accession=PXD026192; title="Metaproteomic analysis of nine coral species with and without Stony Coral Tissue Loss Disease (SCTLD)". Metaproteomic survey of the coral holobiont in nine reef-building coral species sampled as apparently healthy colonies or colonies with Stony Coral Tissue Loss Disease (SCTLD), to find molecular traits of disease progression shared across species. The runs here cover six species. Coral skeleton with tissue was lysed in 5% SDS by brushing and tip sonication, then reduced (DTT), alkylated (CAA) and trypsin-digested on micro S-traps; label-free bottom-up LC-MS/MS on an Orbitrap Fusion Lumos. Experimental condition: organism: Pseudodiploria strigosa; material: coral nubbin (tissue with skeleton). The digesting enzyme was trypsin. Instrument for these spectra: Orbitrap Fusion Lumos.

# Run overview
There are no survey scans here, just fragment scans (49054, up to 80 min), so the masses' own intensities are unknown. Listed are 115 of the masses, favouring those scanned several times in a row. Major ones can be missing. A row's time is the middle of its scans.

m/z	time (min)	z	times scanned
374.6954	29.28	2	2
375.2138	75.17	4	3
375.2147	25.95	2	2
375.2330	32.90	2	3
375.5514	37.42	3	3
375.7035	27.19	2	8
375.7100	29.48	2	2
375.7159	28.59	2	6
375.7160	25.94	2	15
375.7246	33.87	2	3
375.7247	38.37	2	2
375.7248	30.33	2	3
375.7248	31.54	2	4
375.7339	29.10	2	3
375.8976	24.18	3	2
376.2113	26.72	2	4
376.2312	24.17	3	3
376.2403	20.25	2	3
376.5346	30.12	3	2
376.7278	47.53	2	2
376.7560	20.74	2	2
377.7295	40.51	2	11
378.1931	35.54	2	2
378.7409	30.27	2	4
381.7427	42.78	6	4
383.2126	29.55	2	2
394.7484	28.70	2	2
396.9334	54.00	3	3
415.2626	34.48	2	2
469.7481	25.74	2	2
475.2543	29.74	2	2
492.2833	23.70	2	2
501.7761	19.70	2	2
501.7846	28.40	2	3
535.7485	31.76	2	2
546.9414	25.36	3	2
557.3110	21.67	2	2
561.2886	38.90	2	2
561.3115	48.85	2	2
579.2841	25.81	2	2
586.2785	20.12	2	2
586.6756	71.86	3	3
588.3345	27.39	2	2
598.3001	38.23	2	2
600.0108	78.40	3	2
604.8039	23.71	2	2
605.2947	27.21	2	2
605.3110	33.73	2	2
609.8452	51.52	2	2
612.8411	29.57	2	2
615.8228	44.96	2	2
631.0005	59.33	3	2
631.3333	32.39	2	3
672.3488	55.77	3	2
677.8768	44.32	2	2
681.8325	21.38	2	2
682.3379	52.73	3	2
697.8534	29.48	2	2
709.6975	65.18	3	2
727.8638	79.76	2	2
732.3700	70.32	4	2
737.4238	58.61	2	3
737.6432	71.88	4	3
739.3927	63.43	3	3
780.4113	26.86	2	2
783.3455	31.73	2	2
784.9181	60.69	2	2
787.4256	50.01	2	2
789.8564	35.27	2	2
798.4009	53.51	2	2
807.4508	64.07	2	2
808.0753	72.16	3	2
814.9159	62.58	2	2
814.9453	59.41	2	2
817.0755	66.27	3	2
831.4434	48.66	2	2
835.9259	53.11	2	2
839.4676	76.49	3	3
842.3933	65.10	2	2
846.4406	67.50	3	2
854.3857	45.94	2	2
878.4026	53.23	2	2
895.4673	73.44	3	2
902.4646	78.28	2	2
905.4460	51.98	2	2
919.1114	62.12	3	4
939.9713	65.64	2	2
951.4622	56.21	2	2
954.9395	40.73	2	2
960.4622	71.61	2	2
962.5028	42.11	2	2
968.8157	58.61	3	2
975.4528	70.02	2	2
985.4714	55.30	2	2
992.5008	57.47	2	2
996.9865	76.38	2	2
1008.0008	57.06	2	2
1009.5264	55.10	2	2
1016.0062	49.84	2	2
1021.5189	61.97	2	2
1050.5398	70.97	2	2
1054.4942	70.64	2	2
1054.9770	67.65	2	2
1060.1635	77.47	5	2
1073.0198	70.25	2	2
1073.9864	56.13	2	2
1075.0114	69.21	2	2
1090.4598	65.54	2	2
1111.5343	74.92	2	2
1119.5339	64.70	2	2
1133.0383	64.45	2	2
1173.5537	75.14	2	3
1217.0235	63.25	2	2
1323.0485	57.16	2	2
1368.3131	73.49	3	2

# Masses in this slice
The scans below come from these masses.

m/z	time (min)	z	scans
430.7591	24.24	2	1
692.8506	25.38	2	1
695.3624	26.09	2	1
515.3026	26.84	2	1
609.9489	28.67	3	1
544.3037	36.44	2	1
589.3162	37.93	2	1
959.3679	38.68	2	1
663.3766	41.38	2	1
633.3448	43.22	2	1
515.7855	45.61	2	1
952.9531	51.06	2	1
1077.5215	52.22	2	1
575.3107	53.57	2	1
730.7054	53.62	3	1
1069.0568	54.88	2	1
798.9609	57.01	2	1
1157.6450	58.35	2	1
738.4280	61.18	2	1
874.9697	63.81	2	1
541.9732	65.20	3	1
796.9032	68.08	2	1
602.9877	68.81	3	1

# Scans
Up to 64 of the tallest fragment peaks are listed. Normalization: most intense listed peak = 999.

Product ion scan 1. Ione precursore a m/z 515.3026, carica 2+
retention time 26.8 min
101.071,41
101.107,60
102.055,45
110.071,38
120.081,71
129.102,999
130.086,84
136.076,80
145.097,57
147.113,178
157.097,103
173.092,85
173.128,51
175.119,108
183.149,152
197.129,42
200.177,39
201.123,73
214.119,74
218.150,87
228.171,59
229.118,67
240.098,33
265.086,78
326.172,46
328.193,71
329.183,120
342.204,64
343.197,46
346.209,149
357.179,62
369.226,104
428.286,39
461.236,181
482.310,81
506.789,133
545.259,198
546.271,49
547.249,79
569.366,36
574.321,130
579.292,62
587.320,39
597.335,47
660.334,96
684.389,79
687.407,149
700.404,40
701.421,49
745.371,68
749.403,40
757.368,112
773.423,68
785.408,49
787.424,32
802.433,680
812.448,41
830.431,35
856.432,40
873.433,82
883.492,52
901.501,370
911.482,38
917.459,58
Hits:
#1 KVDLLDQAK (firm)
Fragment matches: 147.113 -> y1, 218.150 -> y2, 346.209 -> y3, 461.236 -> y4, 574.321 -> y5, 687.407 -> y6, 802.433 -> y7, 901.501 -> y8, 228.171 -> b2, 343.197 -> b3, 569.366 -> b5, 684.389 -> b6, 812.448 -> b7, 883.492 -> b8, 129.102 -> y1-18, 130.086 -> y1-17, 201.123 -> y2-17, 329.183 -> y3-17, 785.408 -> y7-17, 326.172 -> b3-17, 101.107 -> a1, 200.177 -> a2, 506.789 -> prec-17^2, 229.118 -> int. DL, 342.204 -> int. DLL, 357.179 -> int. LDQ, 101.071 -> immonium Q

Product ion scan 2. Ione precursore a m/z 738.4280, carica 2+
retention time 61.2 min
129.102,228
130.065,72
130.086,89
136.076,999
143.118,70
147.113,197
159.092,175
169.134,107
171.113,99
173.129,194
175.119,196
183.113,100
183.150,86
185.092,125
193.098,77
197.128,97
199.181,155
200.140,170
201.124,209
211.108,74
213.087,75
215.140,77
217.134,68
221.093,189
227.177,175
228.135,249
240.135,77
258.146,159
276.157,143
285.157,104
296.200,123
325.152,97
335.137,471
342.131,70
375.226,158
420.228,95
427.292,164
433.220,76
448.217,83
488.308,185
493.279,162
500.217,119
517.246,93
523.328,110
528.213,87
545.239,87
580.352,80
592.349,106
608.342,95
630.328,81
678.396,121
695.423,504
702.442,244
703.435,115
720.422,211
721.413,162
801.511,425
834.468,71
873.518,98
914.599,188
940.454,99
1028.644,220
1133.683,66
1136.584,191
Hits:
#1 YGNINIVTLLVEK (firm)
Fragment matches: 147.113 -> y1, 276.157 -> y2, 375.226 -> y3, 488.308 -> y4, 702.442 -> y6, 801.511 -> y7, 914.599 -> y8, 1028.644 -> y9, 221.093 -> b2, 335.137 -> b3, 448.217 -> b4, 129.102 -> y1-18, 130.086 -> y1-17, 258.146 -> y2-18, 545.239 -> b5-17, 193.098 -> a2, 420.228 -> a4, 285.157 -> int. GNI, 427.292 -> int. IVTL, 136.076 -> immonium Y

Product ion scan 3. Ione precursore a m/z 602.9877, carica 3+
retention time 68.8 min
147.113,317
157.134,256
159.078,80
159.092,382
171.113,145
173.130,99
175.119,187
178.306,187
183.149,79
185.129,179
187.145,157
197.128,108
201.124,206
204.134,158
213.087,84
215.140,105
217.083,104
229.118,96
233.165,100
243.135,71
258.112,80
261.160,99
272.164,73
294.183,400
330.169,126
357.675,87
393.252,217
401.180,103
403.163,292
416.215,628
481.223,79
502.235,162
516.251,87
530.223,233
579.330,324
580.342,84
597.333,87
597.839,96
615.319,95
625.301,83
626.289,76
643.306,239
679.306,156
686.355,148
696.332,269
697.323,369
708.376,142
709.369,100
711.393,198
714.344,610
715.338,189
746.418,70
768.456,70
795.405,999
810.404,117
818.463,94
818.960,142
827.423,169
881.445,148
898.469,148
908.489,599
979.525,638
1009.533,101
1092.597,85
Hits: none found

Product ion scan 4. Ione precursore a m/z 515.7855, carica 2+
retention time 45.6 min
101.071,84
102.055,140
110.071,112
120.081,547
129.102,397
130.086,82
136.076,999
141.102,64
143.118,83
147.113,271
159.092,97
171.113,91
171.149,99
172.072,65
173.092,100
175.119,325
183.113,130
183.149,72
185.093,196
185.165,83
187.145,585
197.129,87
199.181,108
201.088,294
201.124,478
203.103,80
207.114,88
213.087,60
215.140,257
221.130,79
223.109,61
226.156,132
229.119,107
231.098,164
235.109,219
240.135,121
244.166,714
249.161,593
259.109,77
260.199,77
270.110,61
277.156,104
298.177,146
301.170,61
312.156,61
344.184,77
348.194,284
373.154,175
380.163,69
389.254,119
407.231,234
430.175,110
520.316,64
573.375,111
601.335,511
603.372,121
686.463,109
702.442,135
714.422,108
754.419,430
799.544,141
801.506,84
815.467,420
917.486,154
Hits:
#1 LYSFLYPK (good)
Fragment matches: 147.113 -> y1, 244.166 -> y2, 407.231 -> y3, 520.316 -> y4, 754.419 -> y6, 917.486 -> y7, 277.156 -> b2, 129.102 -> y1-18, 130.086 -> y1-17, 226.156 -> y2-18, 249.161 -> a2, 348.194 -> int. SFL, 120.081 -> immonium F, 136.076 -> immonium Y

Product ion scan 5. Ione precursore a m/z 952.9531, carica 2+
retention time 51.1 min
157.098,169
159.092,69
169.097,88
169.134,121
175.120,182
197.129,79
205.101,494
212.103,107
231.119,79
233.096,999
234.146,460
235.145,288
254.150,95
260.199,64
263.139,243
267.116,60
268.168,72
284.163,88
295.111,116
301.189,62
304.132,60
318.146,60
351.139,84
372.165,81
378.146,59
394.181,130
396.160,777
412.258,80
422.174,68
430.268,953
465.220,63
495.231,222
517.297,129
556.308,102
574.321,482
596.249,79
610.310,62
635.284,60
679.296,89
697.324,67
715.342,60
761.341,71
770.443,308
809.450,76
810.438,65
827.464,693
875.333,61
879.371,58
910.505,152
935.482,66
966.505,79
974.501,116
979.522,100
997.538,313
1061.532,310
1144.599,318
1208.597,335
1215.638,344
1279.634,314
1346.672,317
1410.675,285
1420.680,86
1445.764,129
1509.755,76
Hits:
#1 TMYVMAFSM[Oxidation]GPVGSPVSK (firm)
Fragment matches: 234.146 -> y2, 430.268 -> y4, 517.297 -> y5, 574.321 -> y6, 770.443 -> y8, 827.464 -> y9, 974.501 -> y10, 1061.532 -> y11, 1208.597 -> y12, 1279.634 -> y13, 1410.675 -> y14, 1509.755 -> y15, 233.096 -> b2, 396.160 -> b3, 495.231 -> b4, 412.258 -> y4-18, 556.308 -> y6-18, 809.450 -> y9-18, 810.438 -> y9-17, 910.505 -> y10-64, 997.538 -> y11-64, 1144.599 -> y12-64, 1215.638 -> y13-64, 1346.672 -> y14-64, 697.324 -> y14-17^2, 378.146 -> b3-18, 679.296 -> b6-18, 205.101 -> a2, 157.098 -> int. VG, 169.134 -> int. PV-28, 197.129 -> int. PV, 231.119 -> int. VM, 235.145 -> int. YV-28, 254.150 -> int. GPV, 263.139 -> int. YV, 267.116 -> int. MY-28, 284.163 -> int. SPV, 295.111 -> int. MY, 394.181 -> int. MYV, 465.220 -> int. YVMA

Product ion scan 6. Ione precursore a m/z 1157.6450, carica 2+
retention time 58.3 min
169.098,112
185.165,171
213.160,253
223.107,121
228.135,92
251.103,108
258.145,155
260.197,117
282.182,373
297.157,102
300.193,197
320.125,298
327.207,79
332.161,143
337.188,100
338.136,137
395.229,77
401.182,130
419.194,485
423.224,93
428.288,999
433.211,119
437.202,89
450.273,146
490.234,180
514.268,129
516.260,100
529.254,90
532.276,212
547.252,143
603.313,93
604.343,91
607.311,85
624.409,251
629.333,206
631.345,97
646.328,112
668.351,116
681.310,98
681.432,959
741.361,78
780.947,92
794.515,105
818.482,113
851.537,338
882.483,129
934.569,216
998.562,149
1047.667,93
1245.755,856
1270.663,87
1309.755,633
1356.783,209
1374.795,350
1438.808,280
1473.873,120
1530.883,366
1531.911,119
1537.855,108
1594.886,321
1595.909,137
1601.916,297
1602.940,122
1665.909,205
Hits: unidentified

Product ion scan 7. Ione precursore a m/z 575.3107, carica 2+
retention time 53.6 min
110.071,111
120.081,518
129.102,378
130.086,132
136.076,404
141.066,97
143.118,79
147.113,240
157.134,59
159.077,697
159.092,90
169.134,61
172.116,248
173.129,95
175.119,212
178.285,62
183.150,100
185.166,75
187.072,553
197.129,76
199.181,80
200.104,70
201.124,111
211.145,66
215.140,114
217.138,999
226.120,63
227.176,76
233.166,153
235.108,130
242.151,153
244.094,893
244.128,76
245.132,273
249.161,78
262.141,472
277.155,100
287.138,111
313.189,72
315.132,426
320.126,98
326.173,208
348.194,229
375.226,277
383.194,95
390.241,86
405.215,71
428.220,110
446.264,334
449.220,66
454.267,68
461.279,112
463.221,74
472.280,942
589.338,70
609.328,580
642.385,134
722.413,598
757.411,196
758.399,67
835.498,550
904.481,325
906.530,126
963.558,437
Hits:
#1 MLFDGIPLDK via the M+1 peak (firm)
Fragment matches: 147.113 -> y1, 262.141 -> y2, 375.226 -> y3, 472.280 -> y4, 642.385 -> y6, 757.411 -> y7, 904.481 -> y8, 245.132 -> b2, 129.102 -> y1-18, 130.086 -> y1-17, 244.128 -> y2-18, 454.267 -> y4-18, 217.138 -> a2, 320.126 -> int. FDG, 326.173 -> int. PLD, 383.194 -> int. DGIP, 120.081 -> immonium F

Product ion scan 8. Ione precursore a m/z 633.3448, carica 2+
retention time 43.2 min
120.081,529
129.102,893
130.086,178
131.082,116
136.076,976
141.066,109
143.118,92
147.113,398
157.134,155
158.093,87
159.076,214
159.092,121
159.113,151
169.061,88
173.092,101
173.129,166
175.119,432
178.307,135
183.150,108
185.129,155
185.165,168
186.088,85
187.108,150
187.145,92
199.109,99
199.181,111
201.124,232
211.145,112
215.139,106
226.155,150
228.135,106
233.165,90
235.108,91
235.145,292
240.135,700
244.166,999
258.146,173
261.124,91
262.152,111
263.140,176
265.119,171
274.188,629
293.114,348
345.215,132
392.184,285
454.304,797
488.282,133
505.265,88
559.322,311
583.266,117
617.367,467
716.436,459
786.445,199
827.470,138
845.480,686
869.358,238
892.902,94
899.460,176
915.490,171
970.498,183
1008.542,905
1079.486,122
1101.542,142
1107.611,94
Hits:
#1 ASVYEVYPLPK (firm)
Fragment matches: 147.113 -> y1, 244.166 -> y2, 454.304 -> y4, 617.367 -> y5, 716.436 -> y6, 845.480 -> y7, 1008.542 -> y8, 1107.611 -> y9, 159.076 -> b2, 258.146 -> b3, 129.102 -> y1-18, 130.086 -> y1-17, 226.155 -> y2-18, 827.470 -> y7-18, 141.066 -> b2-18, 240.135 -> b3-18, 131.082 -> a2, 159.113 -> int. SV-28, 183.150 -> int. PL-28, 187.108 -> int. SV, 211.145 -> int. PL, 235.145 -> int. VY-28, 261.124 -> int. YP, 263.140 -> int. VY, 265.119 -> int. YE-28, 293.114 -> int. YE, 392.184 -> int. VYE, 136.076 -> immonium Y

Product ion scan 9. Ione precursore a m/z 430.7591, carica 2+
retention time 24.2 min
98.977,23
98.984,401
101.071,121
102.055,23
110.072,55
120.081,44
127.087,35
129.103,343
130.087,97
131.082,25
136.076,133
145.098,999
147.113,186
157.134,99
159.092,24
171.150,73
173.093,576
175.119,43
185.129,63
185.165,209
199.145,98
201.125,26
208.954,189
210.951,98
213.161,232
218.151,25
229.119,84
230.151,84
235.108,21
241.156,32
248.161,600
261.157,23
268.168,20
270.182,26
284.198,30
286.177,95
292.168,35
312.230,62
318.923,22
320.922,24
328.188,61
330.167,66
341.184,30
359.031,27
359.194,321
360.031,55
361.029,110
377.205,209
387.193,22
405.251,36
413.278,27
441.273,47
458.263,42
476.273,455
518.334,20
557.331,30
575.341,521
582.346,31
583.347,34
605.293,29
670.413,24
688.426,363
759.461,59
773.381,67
Hits:
#1 TALVEVTK (good)
Fragment matches: 147.113 -> y1, 248.161 -> y2, 476.273 -> y4, 575.341 -> y5, 688.426 -> y6, 759.461 -> y7, 173.093 -> b2, 286.177 -> b3, 129.103 -> y1-18, 130.087 -> y1-17, 230.151 -> y2-18, 458.263 -> y4-18, 557.331 -> y5-18, 670.413 -> y6-18, 268.168 -> b3-18, 145.098 -> a2, 157.134 -> int. AL-28, 185.129 -> int. AL, 185.165 -> int. LV-28, 201.125 -> int. VT, 213.161 -> int. LV, 229.119 -> int. VE, 284.198 -> int. ALV, 328.188 -> int. VEV, 330.167 -> int. EVT, 441.273 -> int. LVEV, 102.055 -> immonium E

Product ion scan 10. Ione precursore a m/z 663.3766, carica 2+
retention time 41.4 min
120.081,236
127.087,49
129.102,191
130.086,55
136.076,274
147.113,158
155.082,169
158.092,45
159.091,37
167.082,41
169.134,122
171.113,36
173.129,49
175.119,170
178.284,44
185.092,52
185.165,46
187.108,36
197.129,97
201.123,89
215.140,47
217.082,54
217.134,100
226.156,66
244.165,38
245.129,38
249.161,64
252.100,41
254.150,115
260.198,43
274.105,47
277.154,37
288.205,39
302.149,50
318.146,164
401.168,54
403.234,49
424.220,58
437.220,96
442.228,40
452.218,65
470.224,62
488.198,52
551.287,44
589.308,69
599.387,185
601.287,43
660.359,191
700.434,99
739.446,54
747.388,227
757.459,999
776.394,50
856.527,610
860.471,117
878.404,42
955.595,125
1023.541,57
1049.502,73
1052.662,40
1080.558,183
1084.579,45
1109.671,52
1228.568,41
Hits:
#1 TDGPVVGTPLITR (firm)
Fragment matches: 175.119 -> y1, 599.387 -> y5, 700.434 -> y6, 757.459 -> y7, 856.527 -> y8, 955.595 -> y9, 1109.671 -> y11, 217.082 -> b2, 274.105 -> b3, 470.224 -> b5, 158.092 -> y1-17, 739.446 -> y7-18, 452.218 -> b5-18, 551.287 -> b6-18, 442.228 -> a5, 254.150 -> int. GPV

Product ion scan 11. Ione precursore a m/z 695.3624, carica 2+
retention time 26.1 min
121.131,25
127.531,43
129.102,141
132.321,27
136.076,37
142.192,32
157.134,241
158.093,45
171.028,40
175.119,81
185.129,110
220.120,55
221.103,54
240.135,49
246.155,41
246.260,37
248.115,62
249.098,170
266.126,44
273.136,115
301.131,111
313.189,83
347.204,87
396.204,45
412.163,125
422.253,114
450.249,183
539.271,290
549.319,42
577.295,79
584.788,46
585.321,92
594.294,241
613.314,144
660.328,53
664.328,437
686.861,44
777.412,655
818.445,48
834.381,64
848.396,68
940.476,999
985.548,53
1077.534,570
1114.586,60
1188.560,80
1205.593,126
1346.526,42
Hits:
#1 AIQHYISTETAR (firm)
Fragment matches: 175.119 -> y1, 246.155 -> y2, 347.204 -> y3, 577.295 -> y5, 664.328 -> y6, 777.412 -> y7, 940.476 -> y8, 1077.534 -> y9, 539.271 -> y9^2, 1205.593 -> y10, 185.129 -> b2, 313.189 -> b3, 450.249 -> b4, 613.314 -> b5, 158.093 -> y1-17, 1188.560 -> y10-17, 594.294 -> y10-18^2, 157.134 -> a2, 422.253 -> a4, 266.126 -> int. QH, 273.136 -> int. HY-28, 301.131 -> int. HY, 136.076 -> immonium Y

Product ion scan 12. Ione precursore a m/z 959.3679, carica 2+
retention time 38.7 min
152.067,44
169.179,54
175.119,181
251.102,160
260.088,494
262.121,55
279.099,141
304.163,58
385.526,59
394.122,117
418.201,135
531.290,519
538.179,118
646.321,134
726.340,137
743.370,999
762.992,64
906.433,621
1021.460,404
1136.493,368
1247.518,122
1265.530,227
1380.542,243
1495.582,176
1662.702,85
Hits:
#1 SGDYDDEDDYPDLNER (firm)
Fragment matches: 175.119 -> y1, 304.163 -> y2, 418.201 -> y3, 531.290 -> y4, 646.321 -> y5, 743.370 -> y6, 906.433 -> y7, 1021.460 -> y8, 1136.493 -> y9, 1265.530 -> y10, 1495.582 -> y12, 260.088 -> b3, 538.179 -> b5, 726.340 -> y6-17, 1247.518 -> y10-18, 251.102 -> int. DY-28, 279.099 -> int. DY, 394.122 -> int. DYD

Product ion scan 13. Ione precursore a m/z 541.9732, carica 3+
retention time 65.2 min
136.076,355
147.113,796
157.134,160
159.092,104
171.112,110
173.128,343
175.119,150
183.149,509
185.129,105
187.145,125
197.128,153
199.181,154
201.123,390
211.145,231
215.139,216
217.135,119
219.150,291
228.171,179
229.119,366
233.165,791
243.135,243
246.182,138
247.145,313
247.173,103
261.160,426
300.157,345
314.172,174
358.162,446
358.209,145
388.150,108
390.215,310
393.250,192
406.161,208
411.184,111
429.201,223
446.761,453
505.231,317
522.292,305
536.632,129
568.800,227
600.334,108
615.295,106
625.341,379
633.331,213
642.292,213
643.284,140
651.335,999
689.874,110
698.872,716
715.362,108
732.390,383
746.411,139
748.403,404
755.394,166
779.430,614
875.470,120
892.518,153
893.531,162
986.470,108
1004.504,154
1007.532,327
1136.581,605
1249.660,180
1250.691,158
Hits:
#1 KVFIEDLKEEFVK (firm)
Fragment matches: 147.113 -> y1, 246.182 -> y2, 393.250 -> y3, 197.128 -> y3^2, 522.292 -> y4, 651.335 -> y5, 779.430 -> y6, 390.215 -> y6^2, 892.518 -> y7, 446.761 -> y7^2, 1007.532 -> y8, 1136.581 -> y9, 568.800 -> y9^2, 1249.660 -> y10, 625.341 -> y10^2, 698.872 -> y11^2, 748.403 -> y12^2, 228.171 -> b2, 732.390 -> b6, 689.874 -> b11^2, 633.331 -> y5-18, 211.145 -> b2-17, 358.209 -> b3-17, 600.334 -> b5-17, 715.362 -> b6-17, 201.123 -> int. DL-28, 215.139 -> int. IE-28, 219.150 -> int. VF-28, 229.119 -> int. DL, 233.165 -> int. FI-28, 243.135 -> int. IE, 247.145 -> int. VF, 261.160 -> int. FI, 358.162 -> int. IED, 388.150 -> int. EEF-18, 406.161 -> int. EEF, 505.231 -> int. FIED

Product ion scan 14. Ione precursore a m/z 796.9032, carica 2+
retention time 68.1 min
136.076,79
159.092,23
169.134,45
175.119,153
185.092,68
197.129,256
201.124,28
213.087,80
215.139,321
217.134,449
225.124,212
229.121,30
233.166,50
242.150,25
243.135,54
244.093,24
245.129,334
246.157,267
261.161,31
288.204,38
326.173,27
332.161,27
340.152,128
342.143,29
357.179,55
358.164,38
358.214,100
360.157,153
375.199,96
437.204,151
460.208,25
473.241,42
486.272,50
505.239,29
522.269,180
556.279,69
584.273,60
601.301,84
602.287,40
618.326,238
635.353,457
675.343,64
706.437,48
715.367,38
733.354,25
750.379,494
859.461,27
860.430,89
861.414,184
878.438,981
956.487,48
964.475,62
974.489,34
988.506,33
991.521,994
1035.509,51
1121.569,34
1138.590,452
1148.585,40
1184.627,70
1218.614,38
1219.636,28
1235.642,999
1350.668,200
Hits:
#1 ELDPFLQELFDAR (firm)
Fragment matches: 175.119 -> y1, 246.157 -> y2, 750.379 -> y6, 878.438 -> y7, 991.521 -> y8, 1138.590 -> y9, 1235.642 -> y10, 618.326 -> y10^2, 1350.668 -> y11, 243.135 -> b2, 358.164 -> b3, 602.287 -> b5, 715.367 -> b6, 733.354 -> y6-17, 860.430 -> y7-18, 861.414 -> y7-17, 974.489 -> y8-17, 1121.569 -> y9-17, 1218.614 -> y10-17, 225.124 -> b2-18, 340.152 -> b3-18, 437.204 -> b4-18, 584.273 -> b5-18, 215.139 -> a2, 185.092 -> int. DP-28, 201.124 -> int. LD-28, 213.087 -> int. DP, 217.134 -> int. PF-28, 229.121 -> int. LD, 233.166 -> int. FL-28, 242.150 -> int. LQ, 245.129 -> int. PF, 261.161 -> int. FL, 326.173 -> int. LDP, 358.214 -> int. PFL, 360.157 -> int. DPF, 473.241 -> int. LDPF, 486.272 -> int. PFLQ

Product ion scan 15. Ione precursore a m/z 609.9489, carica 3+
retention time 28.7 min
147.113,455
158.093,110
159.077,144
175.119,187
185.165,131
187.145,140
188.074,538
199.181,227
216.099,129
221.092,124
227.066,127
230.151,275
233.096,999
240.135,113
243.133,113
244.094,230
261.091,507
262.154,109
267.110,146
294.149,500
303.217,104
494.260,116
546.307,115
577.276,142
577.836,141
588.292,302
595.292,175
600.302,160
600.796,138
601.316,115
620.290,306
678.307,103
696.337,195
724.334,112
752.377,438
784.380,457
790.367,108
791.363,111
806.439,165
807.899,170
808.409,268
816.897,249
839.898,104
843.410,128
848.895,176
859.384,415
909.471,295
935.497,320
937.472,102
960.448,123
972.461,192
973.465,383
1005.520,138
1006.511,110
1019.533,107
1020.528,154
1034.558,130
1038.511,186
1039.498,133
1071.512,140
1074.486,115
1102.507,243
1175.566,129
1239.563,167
Hits:
#1 MESAGIHETTYNSIM[Oxidation]K (firm)
Fragment matches: 147.113 -> y1, 294.149 -> y2, 494.260 -> y4, 973.465 -> y8, 1102.507 -> y9, 1239.563 -> y10, 620.290 -> y10^2, 784.380 -> y14^2, 848.895 -> y15^2, 261.091 -> b2, 230.151 -> y2-64, 909.471 -> y8-64, 1038.511 -> y9-64, 1175.566 -> y10-64, 588.292 -> y10-64^2, 696.337 -> y12-18^2, 752.377 -> y14-64^2, 816.897 -> y15-64^2, 839.898 -> y15-18^2, 233.096 -> a2, 216.099 -> int. SAG

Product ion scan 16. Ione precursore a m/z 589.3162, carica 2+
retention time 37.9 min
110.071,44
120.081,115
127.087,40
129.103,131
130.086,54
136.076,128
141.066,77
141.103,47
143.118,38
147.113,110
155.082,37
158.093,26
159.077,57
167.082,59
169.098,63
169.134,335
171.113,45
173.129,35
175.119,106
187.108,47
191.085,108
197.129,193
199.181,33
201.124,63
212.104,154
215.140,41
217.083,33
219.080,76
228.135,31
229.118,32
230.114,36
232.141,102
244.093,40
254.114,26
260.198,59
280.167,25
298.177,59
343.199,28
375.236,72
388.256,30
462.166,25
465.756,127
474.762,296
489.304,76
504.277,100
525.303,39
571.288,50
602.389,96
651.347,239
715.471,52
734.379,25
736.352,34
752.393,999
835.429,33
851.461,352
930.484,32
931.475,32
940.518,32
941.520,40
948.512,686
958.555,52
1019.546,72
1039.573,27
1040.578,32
Hits:
#1 M[Oxidation]ADQILTQLK via the M+1 peak (good)
Fragment matches: 147.113 -> y1, 260.198 -> y2, 388.256 -> y3, 489.304 -> y4, 602.389 -> y5, 715.471 -> y6, 958.555 -> y8, 219.080 -> b2, 462.166 -> b4, 129.103 -> y1-18, 130.086 -> y1-17, 155.082 -> b2-64, 191.085 -> a2

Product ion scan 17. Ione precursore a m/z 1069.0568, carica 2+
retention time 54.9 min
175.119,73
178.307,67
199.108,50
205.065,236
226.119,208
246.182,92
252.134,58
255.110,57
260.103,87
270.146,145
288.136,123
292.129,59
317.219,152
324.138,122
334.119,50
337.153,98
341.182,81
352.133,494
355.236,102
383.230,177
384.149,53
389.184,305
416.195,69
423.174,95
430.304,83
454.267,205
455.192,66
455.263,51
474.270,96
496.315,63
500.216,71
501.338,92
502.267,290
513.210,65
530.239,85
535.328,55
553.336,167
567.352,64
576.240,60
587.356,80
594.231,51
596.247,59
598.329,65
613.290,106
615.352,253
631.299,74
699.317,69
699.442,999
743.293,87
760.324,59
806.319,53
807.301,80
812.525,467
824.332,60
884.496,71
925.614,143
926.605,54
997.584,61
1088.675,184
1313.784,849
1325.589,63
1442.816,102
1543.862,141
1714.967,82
Hits: unknown

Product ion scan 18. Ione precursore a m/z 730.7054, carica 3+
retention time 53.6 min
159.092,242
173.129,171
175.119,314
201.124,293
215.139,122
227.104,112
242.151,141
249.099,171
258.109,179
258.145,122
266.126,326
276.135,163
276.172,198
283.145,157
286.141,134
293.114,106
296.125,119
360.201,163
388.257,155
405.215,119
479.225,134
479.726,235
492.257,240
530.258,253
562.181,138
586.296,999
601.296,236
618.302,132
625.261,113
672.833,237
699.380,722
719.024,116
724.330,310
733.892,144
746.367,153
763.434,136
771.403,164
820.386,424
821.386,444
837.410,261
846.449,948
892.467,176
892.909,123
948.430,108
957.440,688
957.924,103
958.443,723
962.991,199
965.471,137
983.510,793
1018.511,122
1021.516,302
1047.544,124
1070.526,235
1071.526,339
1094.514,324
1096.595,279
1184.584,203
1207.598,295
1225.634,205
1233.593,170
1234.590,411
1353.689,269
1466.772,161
Hits:
#1 HQEETVIQELHFLPEQGR (firm)
Fragment matches: 175.119 -> y1, 360.201 -> y3, 586.296 -> y5, 699.380 -> y6, 846.449 -> y7, 983.510 -> y8, 492.257 -> y8^2, 1096.595 -> y9, 1225.634 -> y10, 1353.689 -> y11, 1466.772 -> y12, 733.892 -> y12^2, 962.991 -> y16^2, 266.126 -> b2, 625.261 -> b5, 724.330 -> b6, 837.410 -> b7, 965.471 -> b8, 1094.514 -> b9, 1207.598 -> b10, 672.833 -> b11^2, 746.367 -> b12^2, 1018.511 -> y17-17^2, 249.099 -> b2-17, 820.386 -> b7-17, 173.129 -> int. TV-28, 201.124 -> int. TV, 227.104 -> int. PE, 242.151 -> int. IQ, 258.109 -> int. QE, 821.386 -> b7-17+i

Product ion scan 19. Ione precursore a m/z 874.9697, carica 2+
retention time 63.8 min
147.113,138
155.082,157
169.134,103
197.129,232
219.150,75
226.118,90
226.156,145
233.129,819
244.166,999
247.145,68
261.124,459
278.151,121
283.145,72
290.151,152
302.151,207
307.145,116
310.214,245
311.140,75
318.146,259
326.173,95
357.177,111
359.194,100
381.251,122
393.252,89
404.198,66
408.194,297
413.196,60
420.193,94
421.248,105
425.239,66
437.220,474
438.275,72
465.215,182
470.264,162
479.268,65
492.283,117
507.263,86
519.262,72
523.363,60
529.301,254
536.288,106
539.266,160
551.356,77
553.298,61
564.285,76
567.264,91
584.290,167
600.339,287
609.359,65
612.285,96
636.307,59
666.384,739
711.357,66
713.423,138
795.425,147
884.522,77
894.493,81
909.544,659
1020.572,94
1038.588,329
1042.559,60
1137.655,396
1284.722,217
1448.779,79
Hits:
#1 FGPYFVEPVIAGLDPK (firm)
Fragment matches: 147.113 -> y1, 244.166 -> y2, 359.194 -> y3, 529.301 -> y5, 600.339 -> y6, 713.423 -> y7, 909.544 -> y9, 1038.588 -> y10, 1137.655 -> y11, 1284.722 -> y12, 302.151 -> b3, 465.215 -> b4, 612.285 -> b5, 711.357 -> b6, 226.156 -> y2-18, 1020.572 -> y10-18, 437.220 -> a4, 584.290 -> a5, 310.214 -> int. PVI, 318.146 -> int. GPY, 326.173 -> int. VEP, 357.177 -> int. AGLD, 381.251 -> int. PVIA, 408.194 -> int. PYF, 425.239 -> int. VEPV, 438.275 -> int. PVIAG, 507.263 -> int. PYFV, 551.356 -> int. PVIAGL, 636.307 -> int. PYFVE

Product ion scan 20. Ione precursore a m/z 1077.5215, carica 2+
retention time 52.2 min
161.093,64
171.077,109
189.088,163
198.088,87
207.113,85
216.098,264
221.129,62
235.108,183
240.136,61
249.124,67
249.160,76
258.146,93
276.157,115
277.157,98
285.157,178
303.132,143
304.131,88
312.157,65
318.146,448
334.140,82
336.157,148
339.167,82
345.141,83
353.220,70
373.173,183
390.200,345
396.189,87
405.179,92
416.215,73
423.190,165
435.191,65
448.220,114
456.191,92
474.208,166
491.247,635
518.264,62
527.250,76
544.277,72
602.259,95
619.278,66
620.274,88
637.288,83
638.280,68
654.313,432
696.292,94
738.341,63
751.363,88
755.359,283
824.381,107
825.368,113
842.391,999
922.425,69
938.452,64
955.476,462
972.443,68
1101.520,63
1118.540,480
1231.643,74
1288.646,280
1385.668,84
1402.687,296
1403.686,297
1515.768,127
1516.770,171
Hits:
#1 STFSSQLNGLYISTYTNEK via the M+1 peak (good)
#2 STFSSQLN[Deamidated]GLYISTYTNEK (speculative)
The extra dalton could be deamidation or an isotope peak.
Fragment matches (first sequence): 276.157 -> y2, 390.200 -> y3, 491.247 -> y4, 654.313 -> y5, 755.359 -> y6, 842.391 -> y7, 955.476 -> y8, 1118.540 -> y9, 1288.646 -> y11, 1402.687 -> y12, 1515.768 -> y13, 189.088 -> b2, 336.157 -> b3, 423.190 -> b4, 638.280 -> b6, 751.363 -> b7, 922.425 -> b9, 258.146 -> y2-18, 373.173 -> y3-17, 637.288 -> y5-17, 824.381 -> y7-18, 825.368 -> y7-17, 938.452 -> y8-17, 1101.520 -> y9-17, 1385.668 -> y12-17, 171.077 -> b2-18, 318.146 -> b3-18, 405.179 -> b4-18, 620.274 -> b6-18, 161.093 -> a2, 198.088 -> int. SQ-18, 207.113 -> int. FS-28, 216.098 -> int. SQ, 221.129 -> int. TF-28, 235.108 -> int. FS, 249.124 -> int. TF, 249.160 -> int. LY-28, 277.157 -> int. LY, 285.157 -> int. LNG, 303.132 -> int. SSQ, 345.141 -> int. TNE, 416.215 -> int. SSQL, 448.220 -> int. NGLY, 1403.686 -> y12+i, 1516.770 -> y13+i

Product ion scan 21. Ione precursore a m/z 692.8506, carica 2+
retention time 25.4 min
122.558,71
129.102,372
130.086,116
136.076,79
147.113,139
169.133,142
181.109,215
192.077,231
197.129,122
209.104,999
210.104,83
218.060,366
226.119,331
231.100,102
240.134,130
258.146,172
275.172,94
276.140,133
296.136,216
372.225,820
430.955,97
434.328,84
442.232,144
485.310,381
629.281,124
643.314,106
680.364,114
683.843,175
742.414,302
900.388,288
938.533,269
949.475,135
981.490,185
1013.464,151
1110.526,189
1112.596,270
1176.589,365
Hits:
#1 AHSSM[Oxidation]VGVN[Deamidated]LPQK (firm)
Fragment matches: 147.113 -> y1, 275.172 -> y2, 372.225 -> y3, 485.310 -> y4, 1176.589 -> y11, 209.104 -> b2, 296.136 -> b3, 900.388 -> b9, 1013.464 -> b10, 1110.526 -> b11, 129.102 -> y1-18, 130.086 -> y1-17, 258.146 -> y2-17, 938.533 -> y9-64, 1112.596 -> y11-64, 949.475 -> b10-64, 181.109 -> a2, 683.843 -> prec-18^2, 226.119 -> int. PQ

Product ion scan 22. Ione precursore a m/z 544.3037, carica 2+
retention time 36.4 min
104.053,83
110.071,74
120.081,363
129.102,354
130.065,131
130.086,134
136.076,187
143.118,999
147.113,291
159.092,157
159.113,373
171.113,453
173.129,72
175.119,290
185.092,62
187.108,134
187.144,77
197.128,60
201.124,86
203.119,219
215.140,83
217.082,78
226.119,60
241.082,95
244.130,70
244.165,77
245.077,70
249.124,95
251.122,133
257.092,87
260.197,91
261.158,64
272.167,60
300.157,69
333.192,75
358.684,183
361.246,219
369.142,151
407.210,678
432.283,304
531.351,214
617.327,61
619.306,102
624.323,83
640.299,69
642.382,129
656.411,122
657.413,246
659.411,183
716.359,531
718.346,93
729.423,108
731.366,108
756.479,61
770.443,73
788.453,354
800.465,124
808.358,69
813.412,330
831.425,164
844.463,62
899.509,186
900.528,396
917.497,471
Hits:
#1 GLEEQVATLK (firm)
Fragment matches: 147.113 -> y1, 260.197 -> y2, 361.246 -> y3, 432.283 -> y4, 531.351 -> y5, 659.411 -> y6, 788.453 -> y7, 917.497 -> y8, 171.113 -> b2, 300.157 -> b3, 129.102 -> y1-18, 130.086 -> y1-17, 642.382 -> y6-17, 770.443 -> y7-18, 143.118 -> a2

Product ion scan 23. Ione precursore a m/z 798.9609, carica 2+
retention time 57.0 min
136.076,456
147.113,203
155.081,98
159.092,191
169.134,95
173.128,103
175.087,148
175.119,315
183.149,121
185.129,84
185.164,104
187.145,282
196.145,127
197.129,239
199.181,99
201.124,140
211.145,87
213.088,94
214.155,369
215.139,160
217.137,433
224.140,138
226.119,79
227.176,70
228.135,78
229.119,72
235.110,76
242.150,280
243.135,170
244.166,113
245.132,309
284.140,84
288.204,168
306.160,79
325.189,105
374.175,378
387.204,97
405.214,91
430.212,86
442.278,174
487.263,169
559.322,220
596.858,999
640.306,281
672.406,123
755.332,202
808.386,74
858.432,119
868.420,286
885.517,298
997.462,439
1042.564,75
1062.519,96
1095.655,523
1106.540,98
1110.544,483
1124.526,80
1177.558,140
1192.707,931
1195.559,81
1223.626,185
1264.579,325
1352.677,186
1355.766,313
Hits:
#1 QIYPPINVLPSLSR (good)
Fragment matches: 175.119 -> y1, 559.322 -> y5, 672.406 -> y6, 885.517 -> y8, 1095.655 -> y10, 1192.707 -> y11, 596.858 -> y11^2, 1355.766 -> y12, 242.150 -> b2, 405.214 -> b3, 224.140 -> b2-18, 387.204 -> b3-18, 214.155 -> a2, 325.189 -> int. PIN, 136.076 -> immonium Y

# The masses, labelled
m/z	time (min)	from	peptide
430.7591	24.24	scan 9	TALVEVTK
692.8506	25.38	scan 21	AHSSM[Oxidation]VGVN[Deamidated]LPQK
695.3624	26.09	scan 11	AIQHYISTETAR
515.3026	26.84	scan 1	KVDLLDQAK
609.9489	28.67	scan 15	MESAGIHETTYNSIM[Oxidation]K
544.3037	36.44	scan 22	GLEEQVATLK
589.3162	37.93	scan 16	M[Oxidation]ADQILTQLK via the M+1 peak
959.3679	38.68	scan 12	SGDYDDEDDYPDLNER
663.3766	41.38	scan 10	TDGPVVGTPLITR
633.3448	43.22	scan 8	ASVYEVYPLPK
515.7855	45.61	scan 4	LYSFLYPK
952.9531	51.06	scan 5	TMYVMAFSM[Oxidation]GPVGSPVSK
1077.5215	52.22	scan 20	STFSSQLNGLYISTYTNEK via the M+1 peak
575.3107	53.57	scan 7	MLFDGIPLDK via the M+1 peak
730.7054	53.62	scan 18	HQEETVIQELHFLPEQGR
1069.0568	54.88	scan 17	unassigned
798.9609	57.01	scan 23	QIYPPINVLPSLSR
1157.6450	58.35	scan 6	unassigned
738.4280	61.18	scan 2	YGNINIVTLLVEK
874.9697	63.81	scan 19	FGPYFVEPVIAGLDPK
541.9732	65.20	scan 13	KVFIEDLKEEFVK
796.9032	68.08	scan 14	ELDPFLQELFDAR
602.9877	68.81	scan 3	unassigned